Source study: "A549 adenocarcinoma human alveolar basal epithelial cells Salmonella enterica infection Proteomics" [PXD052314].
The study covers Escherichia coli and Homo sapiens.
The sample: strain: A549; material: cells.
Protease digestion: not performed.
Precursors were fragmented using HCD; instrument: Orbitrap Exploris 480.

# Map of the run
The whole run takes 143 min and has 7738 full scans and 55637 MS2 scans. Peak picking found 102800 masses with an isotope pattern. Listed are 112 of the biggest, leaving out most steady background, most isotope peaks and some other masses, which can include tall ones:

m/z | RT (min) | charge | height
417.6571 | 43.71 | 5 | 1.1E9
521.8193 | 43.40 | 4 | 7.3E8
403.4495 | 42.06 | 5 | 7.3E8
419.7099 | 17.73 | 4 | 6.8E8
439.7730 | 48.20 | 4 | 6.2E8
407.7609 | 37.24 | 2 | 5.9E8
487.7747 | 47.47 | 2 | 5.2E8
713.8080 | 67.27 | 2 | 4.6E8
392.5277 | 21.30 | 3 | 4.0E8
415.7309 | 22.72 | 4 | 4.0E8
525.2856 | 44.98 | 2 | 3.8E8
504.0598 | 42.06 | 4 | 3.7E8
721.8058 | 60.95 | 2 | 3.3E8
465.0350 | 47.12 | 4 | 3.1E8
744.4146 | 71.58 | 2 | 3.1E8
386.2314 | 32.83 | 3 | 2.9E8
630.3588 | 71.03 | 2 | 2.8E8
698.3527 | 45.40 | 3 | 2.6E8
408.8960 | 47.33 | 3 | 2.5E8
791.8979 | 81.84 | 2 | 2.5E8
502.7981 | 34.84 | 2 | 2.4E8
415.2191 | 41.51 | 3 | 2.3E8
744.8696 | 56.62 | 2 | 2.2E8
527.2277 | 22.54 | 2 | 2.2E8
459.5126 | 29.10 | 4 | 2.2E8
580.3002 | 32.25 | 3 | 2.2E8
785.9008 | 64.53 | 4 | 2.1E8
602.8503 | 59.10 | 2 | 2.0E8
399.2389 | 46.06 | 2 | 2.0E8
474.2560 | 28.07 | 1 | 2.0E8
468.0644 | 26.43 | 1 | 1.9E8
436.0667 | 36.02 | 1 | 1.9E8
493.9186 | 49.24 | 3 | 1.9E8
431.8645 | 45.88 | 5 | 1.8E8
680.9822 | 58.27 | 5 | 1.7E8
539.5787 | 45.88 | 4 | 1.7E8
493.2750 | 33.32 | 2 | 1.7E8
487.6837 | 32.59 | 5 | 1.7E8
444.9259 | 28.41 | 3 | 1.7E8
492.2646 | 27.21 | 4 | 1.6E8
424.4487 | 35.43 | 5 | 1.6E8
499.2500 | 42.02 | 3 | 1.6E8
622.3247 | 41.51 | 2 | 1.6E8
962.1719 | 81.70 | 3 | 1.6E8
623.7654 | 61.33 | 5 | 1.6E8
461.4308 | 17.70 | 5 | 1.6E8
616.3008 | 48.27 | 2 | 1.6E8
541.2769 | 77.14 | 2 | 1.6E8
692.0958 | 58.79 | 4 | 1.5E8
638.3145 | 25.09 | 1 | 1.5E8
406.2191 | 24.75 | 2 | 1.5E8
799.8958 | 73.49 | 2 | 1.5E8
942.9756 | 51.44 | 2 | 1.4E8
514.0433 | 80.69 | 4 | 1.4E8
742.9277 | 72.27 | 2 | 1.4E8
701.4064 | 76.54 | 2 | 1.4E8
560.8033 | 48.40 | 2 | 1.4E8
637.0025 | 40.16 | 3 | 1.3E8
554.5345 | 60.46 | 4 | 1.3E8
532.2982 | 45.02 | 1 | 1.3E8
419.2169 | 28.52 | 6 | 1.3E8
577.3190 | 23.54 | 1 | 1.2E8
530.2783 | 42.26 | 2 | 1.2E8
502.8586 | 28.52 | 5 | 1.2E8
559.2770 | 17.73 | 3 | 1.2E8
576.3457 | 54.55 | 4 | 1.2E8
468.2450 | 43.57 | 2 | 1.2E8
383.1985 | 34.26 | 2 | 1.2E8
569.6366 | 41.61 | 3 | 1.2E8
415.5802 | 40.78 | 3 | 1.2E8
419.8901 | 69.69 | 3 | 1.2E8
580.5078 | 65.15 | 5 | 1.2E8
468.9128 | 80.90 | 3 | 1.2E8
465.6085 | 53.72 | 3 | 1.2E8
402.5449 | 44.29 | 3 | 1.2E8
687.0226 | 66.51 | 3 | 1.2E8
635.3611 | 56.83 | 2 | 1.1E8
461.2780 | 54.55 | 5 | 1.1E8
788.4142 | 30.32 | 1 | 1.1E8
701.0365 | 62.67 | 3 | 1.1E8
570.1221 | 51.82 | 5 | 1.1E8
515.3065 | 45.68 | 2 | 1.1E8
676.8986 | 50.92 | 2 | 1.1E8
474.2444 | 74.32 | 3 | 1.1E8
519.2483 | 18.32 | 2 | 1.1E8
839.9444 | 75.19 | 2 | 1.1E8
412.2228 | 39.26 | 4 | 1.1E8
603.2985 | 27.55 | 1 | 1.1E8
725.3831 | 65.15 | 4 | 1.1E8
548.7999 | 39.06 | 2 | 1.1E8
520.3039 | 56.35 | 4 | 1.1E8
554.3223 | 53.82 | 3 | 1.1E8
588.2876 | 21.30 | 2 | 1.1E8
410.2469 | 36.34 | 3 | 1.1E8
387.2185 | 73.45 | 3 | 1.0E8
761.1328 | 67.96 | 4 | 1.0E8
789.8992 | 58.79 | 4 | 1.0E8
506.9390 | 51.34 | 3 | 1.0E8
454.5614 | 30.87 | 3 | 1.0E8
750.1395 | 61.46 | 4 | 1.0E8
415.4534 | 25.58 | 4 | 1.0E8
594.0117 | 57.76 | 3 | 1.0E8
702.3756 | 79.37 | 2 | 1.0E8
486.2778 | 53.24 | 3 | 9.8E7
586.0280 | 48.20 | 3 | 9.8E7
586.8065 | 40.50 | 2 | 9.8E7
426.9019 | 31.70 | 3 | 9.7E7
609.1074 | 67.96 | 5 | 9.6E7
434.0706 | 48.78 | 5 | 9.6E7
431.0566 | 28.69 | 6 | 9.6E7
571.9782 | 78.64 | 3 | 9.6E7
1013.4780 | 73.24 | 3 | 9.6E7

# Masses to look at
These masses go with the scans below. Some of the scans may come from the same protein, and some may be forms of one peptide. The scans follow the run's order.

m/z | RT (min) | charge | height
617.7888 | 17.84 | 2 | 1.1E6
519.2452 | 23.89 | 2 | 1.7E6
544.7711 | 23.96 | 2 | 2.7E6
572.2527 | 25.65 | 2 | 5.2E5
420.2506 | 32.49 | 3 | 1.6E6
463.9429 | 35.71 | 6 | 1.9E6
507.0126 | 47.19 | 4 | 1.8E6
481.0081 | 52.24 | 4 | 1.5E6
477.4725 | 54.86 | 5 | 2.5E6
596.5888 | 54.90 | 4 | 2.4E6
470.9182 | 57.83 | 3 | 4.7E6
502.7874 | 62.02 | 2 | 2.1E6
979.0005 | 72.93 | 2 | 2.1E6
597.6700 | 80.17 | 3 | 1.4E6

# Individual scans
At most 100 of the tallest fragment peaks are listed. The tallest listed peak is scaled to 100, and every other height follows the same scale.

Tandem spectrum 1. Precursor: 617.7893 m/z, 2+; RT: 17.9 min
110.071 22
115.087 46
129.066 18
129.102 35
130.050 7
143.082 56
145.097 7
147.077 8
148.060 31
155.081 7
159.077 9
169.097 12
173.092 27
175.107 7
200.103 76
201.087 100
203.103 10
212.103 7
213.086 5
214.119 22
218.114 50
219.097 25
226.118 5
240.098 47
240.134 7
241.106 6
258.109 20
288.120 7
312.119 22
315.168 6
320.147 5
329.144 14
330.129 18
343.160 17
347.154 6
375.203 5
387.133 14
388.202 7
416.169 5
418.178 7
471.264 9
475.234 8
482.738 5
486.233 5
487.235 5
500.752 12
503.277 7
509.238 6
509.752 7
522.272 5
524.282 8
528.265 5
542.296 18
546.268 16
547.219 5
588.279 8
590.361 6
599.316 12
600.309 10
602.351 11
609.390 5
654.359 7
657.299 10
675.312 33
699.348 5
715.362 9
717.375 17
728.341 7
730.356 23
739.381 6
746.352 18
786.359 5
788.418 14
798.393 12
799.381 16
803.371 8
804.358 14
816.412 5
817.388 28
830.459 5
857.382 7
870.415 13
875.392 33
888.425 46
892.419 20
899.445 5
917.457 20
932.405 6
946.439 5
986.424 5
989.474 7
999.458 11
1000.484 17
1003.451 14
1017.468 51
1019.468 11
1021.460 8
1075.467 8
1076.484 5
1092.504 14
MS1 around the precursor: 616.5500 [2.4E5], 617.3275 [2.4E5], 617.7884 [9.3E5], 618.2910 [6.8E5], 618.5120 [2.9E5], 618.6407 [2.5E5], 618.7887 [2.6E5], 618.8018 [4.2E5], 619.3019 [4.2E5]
Possible identities:
#1 AAAEKAGMSAEQA (confidence 99%)
From: Glutathione S-transferase kappa 1 (GSTK1, Q9Y2Q3)
What each peak is: y2 +QA 218.114, y3 +E 347.154, y9 892.419, y10 +E 1021.460, y11 +A 1092.504, b2 +AA 143.082, b3 +A 214.119, b4 +E 343.160, b6 +KA 542.296, b7 +G 599.316, b8 +M 730.356, b9 +S 817.388, b10 +A 888.425, b11 +E 1017.468, b11^2 509.238, y2-H2O 200.103, y2-NH3 201.087, y3-H2O 329.144, y3-NH3 330.129, y9-NH3 875.392, y10-H2O 1003.451, y11-NH3 1075.467, b6-H2O 524.282, b9-H2O 799.381, b10-H2O 870.415, b11-H2O 999.458, a2 115.087, a4 315.168, a11 989.474, internal-AG 129.066, internal-SA 159.077, internal-EQ-H2O 240.098, internal-EQ 258.109, internal-SAE 288.120, internal-KAGM 388.202

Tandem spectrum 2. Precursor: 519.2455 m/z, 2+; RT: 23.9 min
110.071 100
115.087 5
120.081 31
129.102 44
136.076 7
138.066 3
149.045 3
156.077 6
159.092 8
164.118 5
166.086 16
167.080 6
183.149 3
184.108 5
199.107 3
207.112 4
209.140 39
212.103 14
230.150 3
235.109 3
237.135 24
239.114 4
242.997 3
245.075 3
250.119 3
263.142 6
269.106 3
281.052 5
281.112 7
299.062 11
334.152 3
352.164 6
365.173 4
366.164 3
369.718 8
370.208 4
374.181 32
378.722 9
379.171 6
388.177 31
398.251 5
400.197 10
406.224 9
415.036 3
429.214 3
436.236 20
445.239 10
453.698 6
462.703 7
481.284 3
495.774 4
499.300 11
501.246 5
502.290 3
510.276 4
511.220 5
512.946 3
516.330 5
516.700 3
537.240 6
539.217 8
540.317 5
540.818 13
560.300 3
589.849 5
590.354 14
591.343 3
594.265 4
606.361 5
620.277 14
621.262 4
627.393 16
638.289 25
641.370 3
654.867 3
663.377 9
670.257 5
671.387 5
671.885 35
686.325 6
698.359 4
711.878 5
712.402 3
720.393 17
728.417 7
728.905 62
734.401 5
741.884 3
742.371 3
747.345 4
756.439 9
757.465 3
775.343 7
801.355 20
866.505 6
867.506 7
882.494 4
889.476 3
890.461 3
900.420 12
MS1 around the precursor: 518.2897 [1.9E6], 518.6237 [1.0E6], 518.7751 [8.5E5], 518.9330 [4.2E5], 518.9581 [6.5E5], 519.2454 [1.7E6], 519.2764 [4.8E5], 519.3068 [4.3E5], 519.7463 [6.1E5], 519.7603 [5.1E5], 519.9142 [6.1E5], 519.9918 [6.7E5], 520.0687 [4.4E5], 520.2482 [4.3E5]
Possible identities:
#1 HVDGQTHML (confidence 99%)
From: Glutathione S-transferase kappa 1 (GSTK1, Q9Y2Q3)
What each peak is: y2 +ML 263.142, y3 +H 400.197, y4 +T 501.246, y6 +GQ 686.325, y7 +D 801.355, y8 +V 900.420, b2 +HV 237.135, b3 +D 352.164, b5 +GQ 537.240, b6 +T 638.289, b7 +H 775.343, b7^2 388.177, b8^2 +M 453.698, b3-H2O 334.152, b6-H2O 620.277, b6-NH3 621.262, b7-H2O^2 379.171, a2 209.140, Imm-H 110.071
Another precursor seems to contribute: RQITKEDF, 2+, precursor 518.78. Ions: y1 166.086, y2 281.112, b3 398.251, b4 499.300, b5 627.393, b6 756.439

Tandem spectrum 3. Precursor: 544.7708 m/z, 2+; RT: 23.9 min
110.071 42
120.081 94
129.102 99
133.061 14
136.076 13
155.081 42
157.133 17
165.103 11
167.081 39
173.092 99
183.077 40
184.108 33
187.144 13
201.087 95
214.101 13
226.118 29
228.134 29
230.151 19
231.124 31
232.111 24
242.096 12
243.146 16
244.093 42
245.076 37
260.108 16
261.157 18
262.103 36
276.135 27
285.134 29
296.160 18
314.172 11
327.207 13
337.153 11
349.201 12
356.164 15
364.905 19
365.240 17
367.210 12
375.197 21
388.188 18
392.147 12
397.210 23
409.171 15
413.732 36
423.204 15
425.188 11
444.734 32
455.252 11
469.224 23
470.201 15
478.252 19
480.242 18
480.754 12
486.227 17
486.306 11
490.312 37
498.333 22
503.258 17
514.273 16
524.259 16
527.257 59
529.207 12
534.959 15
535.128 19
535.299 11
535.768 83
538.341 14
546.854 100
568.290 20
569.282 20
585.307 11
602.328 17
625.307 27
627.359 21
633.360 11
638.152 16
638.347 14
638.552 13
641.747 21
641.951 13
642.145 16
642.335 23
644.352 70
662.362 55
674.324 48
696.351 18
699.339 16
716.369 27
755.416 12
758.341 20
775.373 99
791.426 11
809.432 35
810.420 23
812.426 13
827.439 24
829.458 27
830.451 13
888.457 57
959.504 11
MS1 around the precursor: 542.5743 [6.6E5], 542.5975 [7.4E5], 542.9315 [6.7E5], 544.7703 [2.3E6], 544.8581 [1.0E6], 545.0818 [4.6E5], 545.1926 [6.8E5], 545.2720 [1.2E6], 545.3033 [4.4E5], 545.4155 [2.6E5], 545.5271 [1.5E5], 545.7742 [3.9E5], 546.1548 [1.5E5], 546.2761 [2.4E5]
Possible identities:
#1 EALTKHFQD (confidence 99%)
From: X-ray repair cross-complementing protein 6 (XRCC6, P12956)
What each peak is: y2 +QD 262.103, y3 +F 409.171, y5 +KH 674.324, y6 +T 775.373, y6^2 388.188, y7 +L 888.457, y7^2 444.734, y8 +A 959.504, b2 +EA 201.087, b3 +L 314.172, b7 827.439, b8^2 +Q 478.252, y2-H2O 244.093, y2-NH3 245.076, y3-NH3 392.147, y4-NH3 529.207, y6-NH3 758.341, b2-H2O 183.077, b3-H2O 296.160, b4-H2O 397.210, b6-H2O 662.362, b7-H2O 809.432, b7-NH3 810.420, a2 173.092, p-H2O^2 535.768, internal-TK 230.151, internal-FQ 276.135, internal-HF 285.134, internal-TKH-H2O 349.201, internal-TKH 367.210, internal-TKHF 514.273, Imm-H 110.071, Imm-F 120.081

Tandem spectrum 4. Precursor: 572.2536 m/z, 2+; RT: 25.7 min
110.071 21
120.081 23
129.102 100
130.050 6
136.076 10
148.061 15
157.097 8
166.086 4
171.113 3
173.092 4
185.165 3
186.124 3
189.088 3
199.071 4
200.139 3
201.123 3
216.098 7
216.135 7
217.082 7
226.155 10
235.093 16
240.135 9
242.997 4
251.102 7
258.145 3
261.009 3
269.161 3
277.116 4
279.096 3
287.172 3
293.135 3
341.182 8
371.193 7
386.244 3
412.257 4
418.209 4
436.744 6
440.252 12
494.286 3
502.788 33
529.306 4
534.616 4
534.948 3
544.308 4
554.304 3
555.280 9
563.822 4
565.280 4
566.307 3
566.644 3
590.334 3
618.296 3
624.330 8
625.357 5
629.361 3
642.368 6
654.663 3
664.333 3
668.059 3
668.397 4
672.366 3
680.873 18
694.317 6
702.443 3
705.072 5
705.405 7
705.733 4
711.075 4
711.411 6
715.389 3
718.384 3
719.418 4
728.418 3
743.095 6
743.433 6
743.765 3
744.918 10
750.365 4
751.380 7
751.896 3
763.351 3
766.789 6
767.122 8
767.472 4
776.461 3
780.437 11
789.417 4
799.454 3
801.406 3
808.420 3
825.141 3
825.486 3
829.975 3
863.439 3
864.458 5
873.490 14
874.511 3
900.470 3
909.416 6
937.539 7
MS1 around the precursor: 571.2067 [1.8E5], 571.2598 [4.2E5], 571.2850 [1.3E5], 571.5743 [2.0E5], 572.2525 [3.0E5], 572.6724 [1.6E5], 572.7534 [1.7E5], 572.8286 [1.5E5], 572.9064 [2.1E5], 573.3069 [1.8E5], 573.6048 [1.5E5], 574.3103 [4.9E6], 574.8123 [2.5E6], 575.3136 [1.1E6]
Possible identities:
#1 SKAMFESQSE (confidence 99%)
From: X-ray repair cross-complementing protein 6 (XRCC6, P12956)
What each peak is: y1 +E 148.061, y2 +S 235.093, b2 +SK 216.135, b3 +A 287.172, b4 +M 418.209, b5 +F 565.280, b6 +E 694.317, b8 +SQ 909.416, y1-H2O 130.050, y2-H2O 217.082, b3-H2O 269.161, b7-H2O 763.351, Imm-F 120.081

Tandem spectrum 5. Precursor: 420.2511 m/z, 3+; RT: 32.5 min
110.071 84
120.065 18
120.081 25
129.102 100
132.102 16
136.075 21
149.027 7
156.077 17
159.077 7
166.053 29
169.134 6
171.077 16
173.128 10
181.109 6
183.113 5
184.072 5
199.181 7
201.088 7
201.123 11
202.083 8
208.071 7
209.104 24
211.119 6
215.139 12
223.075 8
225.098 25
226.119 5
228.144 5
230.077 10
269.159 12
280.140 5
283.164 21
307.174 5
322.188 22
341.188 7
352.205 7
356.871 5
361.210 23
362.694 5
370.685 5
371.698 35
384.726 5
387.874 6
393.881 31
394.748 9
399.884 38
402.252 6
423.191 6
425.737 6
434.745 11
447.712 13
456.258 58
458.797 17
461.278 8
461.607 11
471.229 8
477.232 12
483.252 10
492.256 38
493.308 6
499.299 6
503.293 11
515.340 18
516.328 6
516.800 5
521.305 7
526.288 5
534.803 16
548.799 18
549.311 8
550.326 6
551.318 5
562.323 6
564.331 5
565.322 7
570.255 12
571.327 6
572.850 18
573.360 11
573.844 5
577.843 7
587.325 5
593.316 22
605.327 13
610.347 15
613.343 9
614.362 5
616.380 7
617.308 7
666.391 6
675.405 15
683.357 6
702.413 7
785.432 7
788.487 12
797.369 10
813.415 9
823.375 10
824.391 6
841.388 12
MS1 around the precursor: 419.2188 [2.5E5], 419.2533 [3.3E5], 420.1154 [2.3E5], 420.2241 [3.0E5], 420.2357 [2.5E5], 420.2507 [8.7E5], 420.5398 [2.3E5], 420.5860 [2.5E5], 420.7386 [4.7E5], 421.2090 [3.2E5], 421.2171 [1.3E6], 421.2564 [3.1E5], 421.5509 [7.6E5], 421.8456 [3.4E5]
Possible identities:
#1 NDLKLLRHHL (confidence 99%)
From: Glutathione S-transferase kappa 1 (GSTK1, Q9Y2Q3)
What each peak is: y1 +L 132.102, y2 +H 269.159, y4 +RH 562.323, y5 +L 675.405, y6 +L 788.487, y6^2 394.748, y7^2 +K 458.797, y8^2 +L 515.340, y9^2 +D 572.850, b2 +ND 230.077, b9^2 564.331, a2 202.083, Imm-H 110.071

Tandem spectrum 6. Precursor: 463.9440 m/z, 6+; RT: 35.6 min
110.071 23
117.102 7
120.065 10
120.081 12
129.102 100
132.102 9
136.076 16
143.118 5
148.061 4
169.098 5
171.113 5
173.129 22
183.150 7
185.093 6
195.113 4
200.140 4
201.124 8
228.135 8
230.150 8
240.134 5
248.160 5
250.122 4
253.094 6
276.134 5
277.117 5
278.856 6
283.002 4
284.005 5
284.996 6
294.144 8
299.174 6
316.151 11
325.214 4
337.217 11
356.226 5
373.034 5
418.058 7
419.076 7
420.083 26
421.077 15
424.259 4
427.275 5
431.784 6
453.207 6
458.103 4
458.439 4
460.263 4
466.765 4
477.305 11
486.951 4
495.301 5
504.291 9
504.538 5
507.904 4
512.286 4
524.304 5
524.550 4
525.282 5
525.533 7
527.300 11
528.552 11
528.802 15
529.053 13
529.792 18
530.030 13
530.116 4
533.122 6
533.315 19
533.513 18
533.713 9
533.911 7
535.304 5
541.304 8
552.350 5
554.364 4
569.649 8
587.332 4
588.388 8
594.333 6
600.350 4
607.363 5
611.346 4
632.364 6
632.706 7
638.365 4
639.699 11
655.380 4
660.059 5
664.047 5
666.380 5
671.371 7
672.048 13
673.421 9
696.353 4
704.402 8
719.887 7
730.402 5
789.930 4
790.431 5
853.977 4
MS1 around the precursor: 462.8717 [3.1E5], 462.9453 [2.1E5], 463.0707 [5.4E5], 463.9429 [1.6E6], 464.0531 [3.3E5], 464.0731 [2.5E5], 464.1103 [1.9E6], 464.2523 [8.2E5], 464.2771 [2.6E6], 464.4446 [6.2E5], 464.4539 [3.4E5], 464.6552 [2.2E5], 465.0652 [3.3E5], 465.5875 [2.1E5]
Possible identities:
#1 VQKALKPPPIKLYRETNEPVKTKT (confidence 99%)
From: X-ray repair cross-complementing protein 6 (XRCC6, P12956)
What each peak is: y1 +T 120.065, y2 +K 248.160, y4 +KT 477.305, y6 +PV 673.421, y6^2 337.217, y13^2 789.930, y14^2 +K 853.977, y14^3 569.649, y16^3 +PI 639.699, y17^3 +P 672.048, y18^3 +P 704.402, b2 +VQ 228.135, b3 +K 356.226, b4 +A 427.275, b8^2 431.784, y2-H2O 230.150, a2 200.140, Imm-Y 136.076, y13^2+i 790.431

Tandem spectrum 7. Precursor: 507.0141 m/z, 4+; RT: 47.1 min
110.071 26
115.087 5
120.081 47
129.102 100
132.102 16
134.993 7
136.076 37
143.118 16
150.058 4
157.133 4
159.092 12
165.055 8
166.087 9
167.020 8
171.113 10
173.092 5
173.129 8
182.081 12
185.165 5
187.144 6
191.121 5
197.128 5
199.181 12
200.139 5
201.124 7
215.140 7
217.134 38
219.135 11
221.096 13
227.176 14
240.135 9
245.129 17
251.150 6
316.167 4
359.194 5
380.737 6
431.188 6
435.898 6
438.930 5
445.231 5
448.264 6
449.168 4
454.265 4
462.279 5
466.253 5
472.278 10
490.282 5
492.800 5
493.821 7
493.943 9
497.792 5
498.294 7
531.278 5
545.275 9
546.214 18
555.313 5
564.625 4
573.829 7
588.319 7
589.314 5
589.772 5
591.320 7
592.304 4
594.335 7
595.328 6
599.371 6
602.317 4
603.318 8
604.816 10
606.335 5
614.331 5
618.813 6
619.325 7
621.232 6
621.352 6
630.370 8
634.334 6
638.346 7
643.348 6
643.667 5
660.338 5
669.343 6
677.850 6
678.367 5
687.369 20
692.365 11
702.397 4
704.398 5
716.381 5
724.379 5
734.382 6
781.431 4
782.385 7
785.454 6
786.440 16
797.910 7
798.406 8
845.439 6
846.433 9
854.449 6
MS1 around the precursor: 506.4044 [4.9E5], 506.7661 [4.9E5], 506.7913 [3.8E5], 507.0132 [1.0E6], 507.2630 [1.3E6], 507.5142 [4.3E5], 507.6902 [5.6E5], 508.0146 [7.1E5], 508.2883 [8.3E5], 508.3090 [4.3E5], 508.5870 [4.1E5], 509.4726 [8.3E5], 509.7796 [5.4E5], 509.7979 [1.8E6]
Possible identities:
#1 PFADDKRKMPFTEKIMA (confidence 99%)
From: X-ray repair cross-complementing protein 6 (XRCC6, P12956)
What each peak is: y2 +MA 221.096, y4 +KI 462.279, y5 +E 591.320, y6 +T 692.365, y12^3 493.943, y13^2 +D 797.910, b2 +PF 245.129, b3 +A 316.167, b4 +D 431.188, b5 +D 546.214, b9^2 545.275, b11^3 +PF 445.231, b13^2 +TE 782.385, b14^2 +K 846.433, b14^3 564.625, b15^3 +I 602.317, y10-H2O^2 589.314, a2 217.134, internal-TEK 359.194, internal-FADD 449.168, internal-TEKI 472.278, internal-PFTEK 603.318, Imm-F 120.081, y13^2+i 798.406

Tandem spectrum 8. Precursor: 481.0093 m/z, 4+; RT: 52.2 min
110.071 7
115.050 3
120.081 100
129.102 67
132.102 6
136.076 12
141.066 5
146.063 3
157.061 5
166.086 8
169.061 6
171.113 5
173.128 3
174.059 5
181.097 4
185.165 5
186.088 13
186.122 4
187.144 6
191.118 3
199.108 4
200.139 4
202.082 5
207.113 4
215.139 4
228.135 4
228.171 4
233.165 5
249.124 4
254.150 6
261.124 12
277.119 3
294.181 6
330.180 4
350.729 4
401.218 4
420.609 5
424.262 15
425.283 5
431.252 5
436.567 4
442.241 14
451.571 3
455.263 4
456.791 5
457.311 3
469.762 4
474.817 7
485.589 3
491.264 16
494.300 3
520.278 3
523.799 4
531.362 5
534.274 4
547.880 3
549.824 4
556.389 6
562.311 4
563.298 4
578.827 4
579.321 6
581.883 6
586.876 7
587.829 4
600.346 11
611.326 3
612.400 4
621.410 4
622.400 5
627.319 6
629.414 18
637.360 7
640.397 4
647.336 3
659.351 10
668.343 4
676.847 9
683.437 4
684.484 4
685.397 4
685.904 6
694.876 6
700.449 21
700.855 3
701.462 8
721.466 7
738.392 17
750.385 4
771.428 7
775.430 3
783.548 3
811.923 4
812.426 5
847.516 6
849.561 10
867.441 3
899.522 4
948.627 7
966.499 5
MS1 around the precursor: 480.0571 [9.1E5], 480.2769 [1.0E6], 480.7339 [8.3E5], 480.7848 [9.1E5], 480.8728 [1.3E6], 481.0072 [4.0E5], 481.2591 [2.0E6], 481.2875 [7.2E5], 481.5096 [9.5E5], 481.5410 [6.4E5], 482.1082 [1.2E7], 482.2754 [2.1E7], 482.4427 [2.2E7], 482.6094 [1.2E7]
Possible identities:
#1 ANLFSDVQFKMSHKRI (confidence 99%)
From: X-ray repair cross-complementing protein 6 (XRCC6, P12956)
What each peak is: y1 +I 132.102, y6 771.428, y7 +K 899.522, y8^2 +F 523.799, y9^2 +Q 587.829, y10^2 +V 637.360, y11^2 +D 694.876, y12^2 +S 738.392, y13^2 +F 811.923, y14^3 +L 579.321, b2 +AN 186.088, y3-NH3^2 200.139, y9-H2O^2 578.827, b2-NH3 169.061, Imm-H 110.071, Imm-F 120.081, y13^2+i 812.426

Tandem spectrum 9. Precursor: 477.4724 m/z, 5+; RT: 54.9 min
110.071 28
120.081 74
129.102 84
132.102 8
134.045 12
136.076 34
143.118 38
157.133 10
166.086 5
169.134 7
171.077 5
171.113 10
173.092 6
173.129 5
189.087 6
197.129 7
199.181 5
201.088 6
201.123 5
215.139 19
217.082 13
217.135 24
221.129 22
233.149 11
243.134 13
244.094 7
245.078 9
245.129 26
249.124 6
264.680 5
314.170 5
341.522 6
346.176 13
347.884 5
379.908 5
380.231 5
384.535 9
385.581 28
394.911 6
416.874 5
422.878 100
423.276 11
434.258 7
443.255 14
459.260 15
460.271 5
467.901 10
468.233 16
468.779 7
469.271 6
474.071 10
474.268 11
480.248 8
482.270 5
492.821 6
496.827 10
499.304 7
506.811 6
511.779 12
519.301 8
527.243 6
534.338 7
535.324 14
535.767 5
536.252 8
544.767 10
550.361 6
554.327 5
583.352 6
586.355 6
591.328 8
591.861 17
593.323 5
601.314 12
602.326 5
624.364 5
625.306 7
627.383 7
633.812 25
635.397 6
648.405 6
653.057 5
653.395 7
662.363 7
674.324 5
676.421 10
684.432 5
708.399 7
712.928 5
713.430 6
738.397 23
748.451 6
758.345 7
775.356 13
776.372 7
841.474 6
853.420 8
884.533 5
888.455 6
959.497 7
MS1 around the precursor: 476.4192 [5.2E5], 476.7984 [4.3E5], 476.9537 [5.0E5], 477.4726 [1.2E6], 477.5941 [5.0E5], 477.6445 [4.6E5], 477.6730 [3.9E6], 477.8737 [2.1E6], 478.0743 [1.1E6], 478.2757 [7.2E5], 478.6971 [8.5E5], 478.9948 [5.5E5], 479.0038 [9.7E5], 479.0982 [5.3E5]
Compared with scan 3, this peptide measures about 1294.80 Da heavier. Recurring here: scan 3's y5, y7 and y8.
Possible identities:
#1 GLKSGLKKQELLEALTKHFQD (confidence 99%)
From: X-ray repair cross-complementing protein 6 (XRCC6, P12956)
What each peak is: y1 +D 134.045, y5 674.324, y7 +LT 888.455, y8 +A 959.497, y8^2 480.248, y9^2 +E 544.767, y10^2 +L 601.314, b2 +GL 171.113, b5 +KSG 443.255, b7 +LK 684.432, b10^2 +KQE 535.324, b11^2 +L 591.861, b11^3 394.911, b12^2 +L 648.405, b13^2 +E 712.928, b14^2 +A 748.451, b14^3 499.304, y2-H2O 244.094, y2-NH3 245.078, y6-NH3 758.345, y9-H2O^2 535.767, y9-NH3^2 536.252, b11-NH3^2 583.352, a2 143.118, p-NH3^5 474.071, internal-LEA 314.170, Imm-H 110.071, Imm-F 120.081, p-NH3^5+i 474.268, b13^2+i 713.430

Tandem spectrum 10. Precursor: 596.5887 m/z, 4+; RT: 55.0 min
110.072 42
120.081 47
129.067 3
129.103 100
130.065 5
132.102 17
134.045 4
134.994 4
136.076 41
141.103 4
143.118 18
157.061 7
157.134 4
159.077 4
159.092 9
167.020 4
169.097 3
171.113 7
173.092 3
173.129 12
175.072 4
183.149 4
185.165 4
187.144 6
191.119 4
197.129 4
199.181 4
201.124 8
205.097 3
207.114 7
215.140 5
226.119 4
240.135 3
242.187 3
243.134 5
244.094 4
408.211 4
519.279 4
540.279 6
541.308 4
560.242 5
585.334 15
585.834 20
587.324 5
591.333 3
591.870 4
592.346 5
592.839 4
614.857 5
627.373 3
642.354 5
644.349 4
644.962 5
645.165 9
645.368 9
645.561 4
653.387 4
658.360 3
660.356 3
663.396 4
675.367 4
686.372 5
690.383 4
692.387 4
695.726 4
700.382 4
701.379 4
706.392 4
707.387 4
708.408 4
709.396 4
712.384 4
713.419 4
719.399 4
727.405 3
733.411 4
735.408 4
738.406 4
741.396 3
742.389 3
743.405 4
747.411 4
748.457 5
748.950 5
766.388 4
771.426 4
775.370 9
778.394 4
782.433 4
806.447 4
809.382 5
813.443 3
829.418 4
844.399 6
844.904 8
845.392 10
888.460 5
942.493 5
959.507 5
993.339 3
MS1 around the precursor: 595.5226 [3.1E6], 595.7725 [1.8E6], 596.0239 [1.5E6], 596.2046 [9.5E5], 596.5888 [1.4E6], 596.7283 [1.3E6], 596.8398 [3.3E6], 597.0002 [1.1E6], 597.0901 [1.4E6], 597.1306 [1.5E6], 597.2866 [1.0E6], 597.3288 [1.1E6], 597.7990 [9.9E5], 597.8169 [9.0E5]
Same neutral mass as scan 9, in a different charge state and at about the same time. The peaks in common include that scan's b2, b11^2, b14^2, y1, y7 and y8.
Possible identities:
#1 GLKSGLKKQELLEALTKHFQD (confidence 90%)
From: X-ray repair cross-complementing protein 6 (XRCC6, P12956)
What each peak is: y1 +D 134.045, y6 775.370, y7 +L 888.460, y8 +A 959.507, y18^3 695.726, y19^3 +K 738.406, b2 +GL 171.113, b11^2 591.870, b14^2 +LEA 748.457, y2-H2O 244.094, b3-H2O^2 141.103, a2 143.118, Imm-H 110.072, Imm-F 120.081

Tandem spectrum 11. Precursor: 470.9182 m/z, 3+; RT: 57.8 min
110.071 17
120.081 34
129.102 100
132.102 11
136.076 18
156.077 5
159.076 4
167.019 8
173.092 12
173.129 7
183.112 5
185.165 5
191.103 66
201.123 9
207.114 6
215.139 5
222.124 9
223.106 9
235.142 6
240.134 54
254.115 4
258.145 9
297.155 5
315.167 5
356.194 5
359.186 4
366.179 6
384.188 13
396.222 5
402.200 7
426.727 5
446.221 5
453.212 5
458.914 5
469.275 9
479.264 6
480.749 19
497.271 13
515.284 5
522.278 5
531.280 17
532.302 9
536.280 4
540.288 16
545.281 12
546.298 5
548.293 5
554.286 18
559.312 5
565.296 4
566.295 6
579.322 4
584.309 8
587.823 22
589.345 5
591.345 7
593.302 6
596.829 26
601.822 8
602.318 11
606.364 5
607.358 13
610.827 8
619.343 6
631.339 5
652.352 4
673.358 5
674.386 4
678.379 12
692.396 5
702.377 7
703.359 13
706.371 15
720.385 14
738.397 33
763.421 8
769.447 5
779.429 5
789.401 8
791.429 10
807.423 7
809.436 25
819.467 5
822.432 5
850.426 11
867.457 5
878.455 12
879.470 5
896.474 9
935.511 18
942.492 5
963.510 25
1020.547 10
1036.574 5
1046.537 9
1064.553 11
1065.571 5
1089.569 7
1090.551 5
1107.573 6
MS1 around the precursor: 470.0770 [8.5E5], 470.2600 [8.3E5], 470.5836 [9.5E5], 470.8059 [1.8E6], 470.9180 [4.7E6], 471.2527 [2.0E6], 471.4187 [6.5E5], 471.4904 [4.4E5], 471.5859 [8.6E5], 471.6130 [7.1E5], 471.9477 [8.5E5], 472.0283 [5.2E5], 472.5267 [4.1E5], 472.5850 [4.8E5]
Possible identities:
#1 EKGSLSAMRFLTA (confidence 99%)
From: Glutathione S-transferase kappa 1 (GSTK1, Q9Y2Q3)
What each peak is: y2 +TA 191.103, y5 +RFL 607.358, y6 +M 738.397, y7 +A 809.436, y8 +S 896.474, b2 +EK 258.145, b3 +G 315.167, b4 +S 402.200, b5 +L 515.284, b6 +S 602.318, b7 +A 673.358, b9^2 +MR 480.749, b10 +F 1107.573, b10^2 554.286, b11^2 +L 610.827, y2-H2O 173.092, y5-H2O 589.345, y6-H2O 720.385, y7-H2O 791.429, y7-H2O^2 396.222, y8-H2O 878.455, y10-NH3^2 540.288, b2-H2O 240.134, b3-H2O 297.155, b4-H2O 384.188, b5-H2O 497.271, b6-H2O 584.309, b9-H2O 942.492, b10-H2O^2 545.281, b11-H2O^2 601.822, b12-H2O^2 652.352, internal-SA 159.076, internal-SL-CO 173.129, internal-SL-H2O 183.112, internal-SL 201.123, internal-LT 215.139, internal-AMR 359.186, internal-SAMR 446.221, Imm-F 120.081

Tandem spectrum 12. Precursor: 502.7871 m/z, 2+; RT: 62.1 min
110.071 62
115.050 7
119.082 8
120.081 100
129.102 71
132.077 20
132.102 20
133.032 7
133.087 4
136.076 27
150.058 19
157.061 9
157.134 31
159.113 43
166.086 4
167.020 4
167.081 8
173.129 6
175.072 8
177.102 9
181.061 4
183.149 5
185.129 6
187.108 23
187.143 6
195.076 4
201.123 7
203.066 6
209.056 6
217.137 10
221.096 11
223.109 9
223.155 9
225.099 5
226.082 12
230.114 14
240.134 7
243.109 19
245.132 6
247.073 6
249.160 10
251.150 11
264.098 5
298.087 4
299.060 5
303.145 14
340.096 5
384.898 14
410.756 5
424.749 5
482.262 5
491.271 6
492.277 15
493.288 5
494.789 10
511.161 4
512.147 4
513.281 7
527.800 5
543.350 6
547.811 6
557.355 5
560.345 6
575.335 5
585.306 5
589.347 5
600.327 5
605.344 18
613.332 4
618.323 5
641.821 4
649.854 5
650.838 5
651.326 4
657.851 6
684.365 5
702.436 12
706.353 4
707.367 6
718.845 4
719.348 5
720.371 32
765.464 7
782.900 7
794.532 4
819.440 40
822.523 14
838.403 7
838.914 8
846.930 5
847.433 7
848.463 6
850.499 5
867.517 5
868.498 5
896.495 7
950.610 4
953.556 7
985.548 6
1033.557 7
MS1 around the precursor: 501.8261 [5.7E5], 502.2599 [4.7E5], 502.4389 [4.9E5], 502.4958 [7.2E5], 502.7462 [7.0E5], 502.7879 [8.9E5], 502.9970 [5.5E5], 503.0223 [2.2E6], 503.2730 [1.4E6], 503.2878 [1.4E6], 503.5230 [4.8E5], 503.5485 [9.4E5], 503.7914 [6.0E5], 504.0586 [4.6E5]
Possible identities:
#1 HLQIPIHF (confidence 70%)
From: Glutathione S-transferase kappa 1 (GSTK1, Q9Y2Q3), if the peptide is right
What each peak is: y1 +F 166.086, y2 +H 303.145, y4 +PI 513.281, y7 +LQI 867.517, b2 +HL 251.150, b5 +QIP 589.347, b6 +I 702.436, a2 223.155, Imm-H 110.071, Imm-F 120.081

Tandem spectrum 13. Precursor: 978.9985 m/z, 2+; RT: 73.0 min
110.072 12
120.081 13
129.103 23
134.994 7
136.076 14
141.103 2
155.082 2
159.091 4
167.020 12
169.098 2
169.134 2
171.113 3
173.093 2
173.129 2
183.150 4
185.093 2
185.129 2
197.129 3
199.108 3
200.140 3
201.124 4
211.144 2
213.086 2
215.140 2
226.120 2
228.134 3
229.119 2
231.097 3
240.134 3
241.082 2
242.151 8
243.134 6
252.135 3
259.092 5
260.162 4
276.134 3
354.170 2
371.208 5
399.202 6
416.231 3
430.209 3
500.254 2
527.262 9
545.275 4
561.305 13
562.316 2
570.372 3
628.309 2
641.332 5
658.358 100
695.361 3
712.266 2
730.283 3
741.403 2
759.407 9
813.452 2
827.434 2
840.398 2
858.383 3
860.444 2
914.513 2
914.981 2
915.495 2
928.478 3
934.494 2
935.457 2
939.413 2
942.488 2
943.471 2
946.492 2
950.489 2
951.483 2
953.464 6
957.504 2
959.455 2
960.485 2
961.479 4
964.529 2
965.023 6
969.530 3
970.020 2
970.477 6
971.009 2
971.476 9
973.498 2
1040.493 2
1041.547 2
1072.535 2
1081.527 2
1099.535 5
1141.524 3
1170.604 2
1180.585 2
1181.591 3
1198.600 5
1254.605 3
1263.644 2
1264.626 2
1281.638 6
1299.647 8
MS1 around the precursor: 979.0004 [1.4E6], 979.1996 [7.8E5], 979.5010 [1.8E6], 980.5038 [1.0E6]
Possible identities:
#1 EELDDQKIQVTPPGFQL (confidence 99%)
From: X-ray repair cross-complementing protein 6 (XRCC6, P12956)
What each peak is: y2 +QL 260.162, y5 +PGF 561.305, y6 +P 658.358, y7 +T 759.407, b2 +EE 259.092, b6 730.283, b7 +K 858.383, b8 +I 971.476, b9 +Q 1099.535, b10 +V 1198.600, b11 +T 1299.647, y2-H2O 242.151, y2-NH3 243.134, y6-NH3 641.332, y7-H2O 741.403, b2-H2O 241.082, b3-H2O 354.170, b8-H2O 953.464, b9-H2O 1081.527, b10-H2O 1180.585, b10-NH3 1181.591, b11-H2O 1281.638, a2 231.097, a8 943.471, a10 1170.604, p-NH3^2 970.477, internal-PG 155.082, internal-TP-CO 171.113, internal-VT-CO 173.129, internal-TP 199.108, internal-QV-CO 200.140, internal-VT 201.124, internal-QV 228.134, internal-LD 229.119, internal-PPG 252.135, internal-FQ 276.134, internal-PPGF 399.202, internal-PGFQ 430.209, internal-PPGFQ 527.262, Imm-F 120.081

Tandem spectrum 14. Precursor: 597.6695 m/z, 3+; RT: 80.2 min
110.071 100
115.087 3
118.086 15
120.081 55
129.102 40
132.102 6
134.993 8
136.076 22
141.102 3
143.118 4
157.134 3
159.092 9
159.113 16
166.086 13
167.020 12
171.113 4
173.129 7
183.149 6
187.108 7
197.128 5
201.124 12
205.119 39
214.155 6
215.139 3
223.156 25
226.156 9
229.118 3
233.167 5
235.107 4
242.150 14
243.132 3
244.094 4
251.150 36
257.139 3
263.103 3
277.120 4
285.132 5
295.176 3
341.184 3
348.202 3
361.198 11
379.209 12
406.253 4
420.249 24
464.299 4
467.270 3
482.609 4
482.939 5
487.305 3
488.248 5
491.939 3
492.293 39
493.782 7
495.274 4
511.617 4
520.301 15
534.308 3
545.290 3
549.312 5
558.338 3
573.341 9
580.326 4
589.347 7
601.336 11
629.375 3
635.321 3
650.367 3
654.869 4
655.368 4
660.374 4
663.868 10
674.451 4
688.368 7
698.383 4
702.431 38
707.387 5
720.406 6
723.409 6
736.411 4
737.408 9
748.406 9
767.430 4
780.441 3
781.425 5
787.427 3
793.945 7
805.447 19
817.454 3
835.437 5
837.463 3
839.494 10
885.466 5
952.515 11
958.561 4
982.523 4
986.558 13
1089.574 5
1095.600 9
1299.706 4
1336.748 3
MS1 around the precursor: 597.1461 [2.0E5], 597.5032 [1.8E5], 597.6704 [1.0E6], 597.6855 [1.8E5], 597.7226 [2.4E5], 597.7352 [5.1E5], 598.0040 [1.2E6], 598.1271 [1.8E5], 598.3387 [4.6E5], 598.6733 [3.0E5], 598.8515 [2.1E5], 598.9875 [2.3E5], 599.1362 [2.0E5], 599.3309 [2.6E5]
Possible identities:
#1 HLQIPIHFPKDFLSV (confidence 99%)
From: Glutathione S-transferase kappa 1 (GSTK1, Q9Y2Q3)
What each peak is: y1 +V 118.086, y2 +S 205.119, y7 805.447, y8 +F 952.515, y9 +H 1089.574, y9^2 545.290, y11 +PI 1299.706, b2 +HL 251.150, b3 +Q 379.209, b4 +I 492.293, b5 +P 589.347, b5^2 295.176, b6 +I 702.431, b7 +H 839.494, b7^2 420.249, b8 +F 986.558, b8^2 493.782, b11^2 +PKD 663.868, b12^2 +F 737.408, b13^2 +L 793.945, b14^2 +S 837.463, y2-H2O 187.108, y12-NH3^2 698.383, b3-H2O 361.198, b11-H2O^2 654.869, a2 223.156, a4 464.299, a8 958.561, internal-LS-CO 173.129, internal-LS 201.124, internal-LQ-CO 214.155, internal-PK 226.156, internal-DF-CO 235.107, internal-LQ 242.150, internal-HF-CO 257.139, internal-DF 263.103, internal-HF 285.132, internal-PKD 341.184, internal-PIH 348.202, internal-FPKD 488.248, internal-PIHF 495.274, internal-PKDFL 601.336, internal-PKDFLS 688.368, Imm-H 110.071, Imm-F 120.081, b11-H2O^2+i 655.368

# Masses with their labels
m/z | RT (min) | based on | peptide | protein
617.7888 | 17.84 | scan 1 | AAAEKAGMSAEQA | GSTK1
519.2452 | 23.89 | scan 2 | HVDGQTHML | GSTK1
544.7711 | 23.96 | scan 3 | EALTKHFQD | XRCC6
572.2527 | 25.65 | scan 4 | SKAMFESQSE | XRCC6
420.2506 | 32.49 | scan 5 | NDLKLLRHHL | GSTK1
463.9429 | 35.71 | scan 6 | VQKALKPPPIKLYRETNEPVKTKT | XRCC6
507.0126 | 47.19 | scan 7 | PFADDKRKMPFTEKIMA | XRCC6
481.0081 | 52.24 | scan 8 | ANLFSDVQFKMSHKRI | XRCC6
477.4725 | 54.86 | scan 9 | GLKSGLKKQELLEALTKHFQD | XRCC6
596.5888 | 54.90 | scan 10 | GLKSGLKKQELLEALTKHFQD | XRCC6
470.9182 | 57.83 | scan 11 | EKGSLSAMRFLTA | GSTK1
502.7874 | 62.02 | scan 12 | HLQIPIHF (uncertain) | GSTK1, if the peptide is right
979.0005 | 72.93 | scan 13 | EELDDQKIQVTPPGFQL | XRCC6
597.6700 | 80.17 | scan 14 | HLQIPIHFPKDFLSV | GSTK1

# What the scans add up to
- Scans 1, 2, 5, 11 and 14: 5 peptides of Glutathione S-transferase kappa 1 (GSTK1, Q9Y2Q3). These scans cover residues 68-90, 93-105, 140-152 and 189-197 of its 226 residues. Scan 12 may belong here too.
- Scans 3, 4, 6, 7, 8, 9, 10 and 13: 7 peptides of X-ray repair cross-complementing protein 6 (XRCC6, P12956). These scans cover residues 45-54, 151-166, 277-300, 418-434, 438-454 and 589-609 of its 609 residues.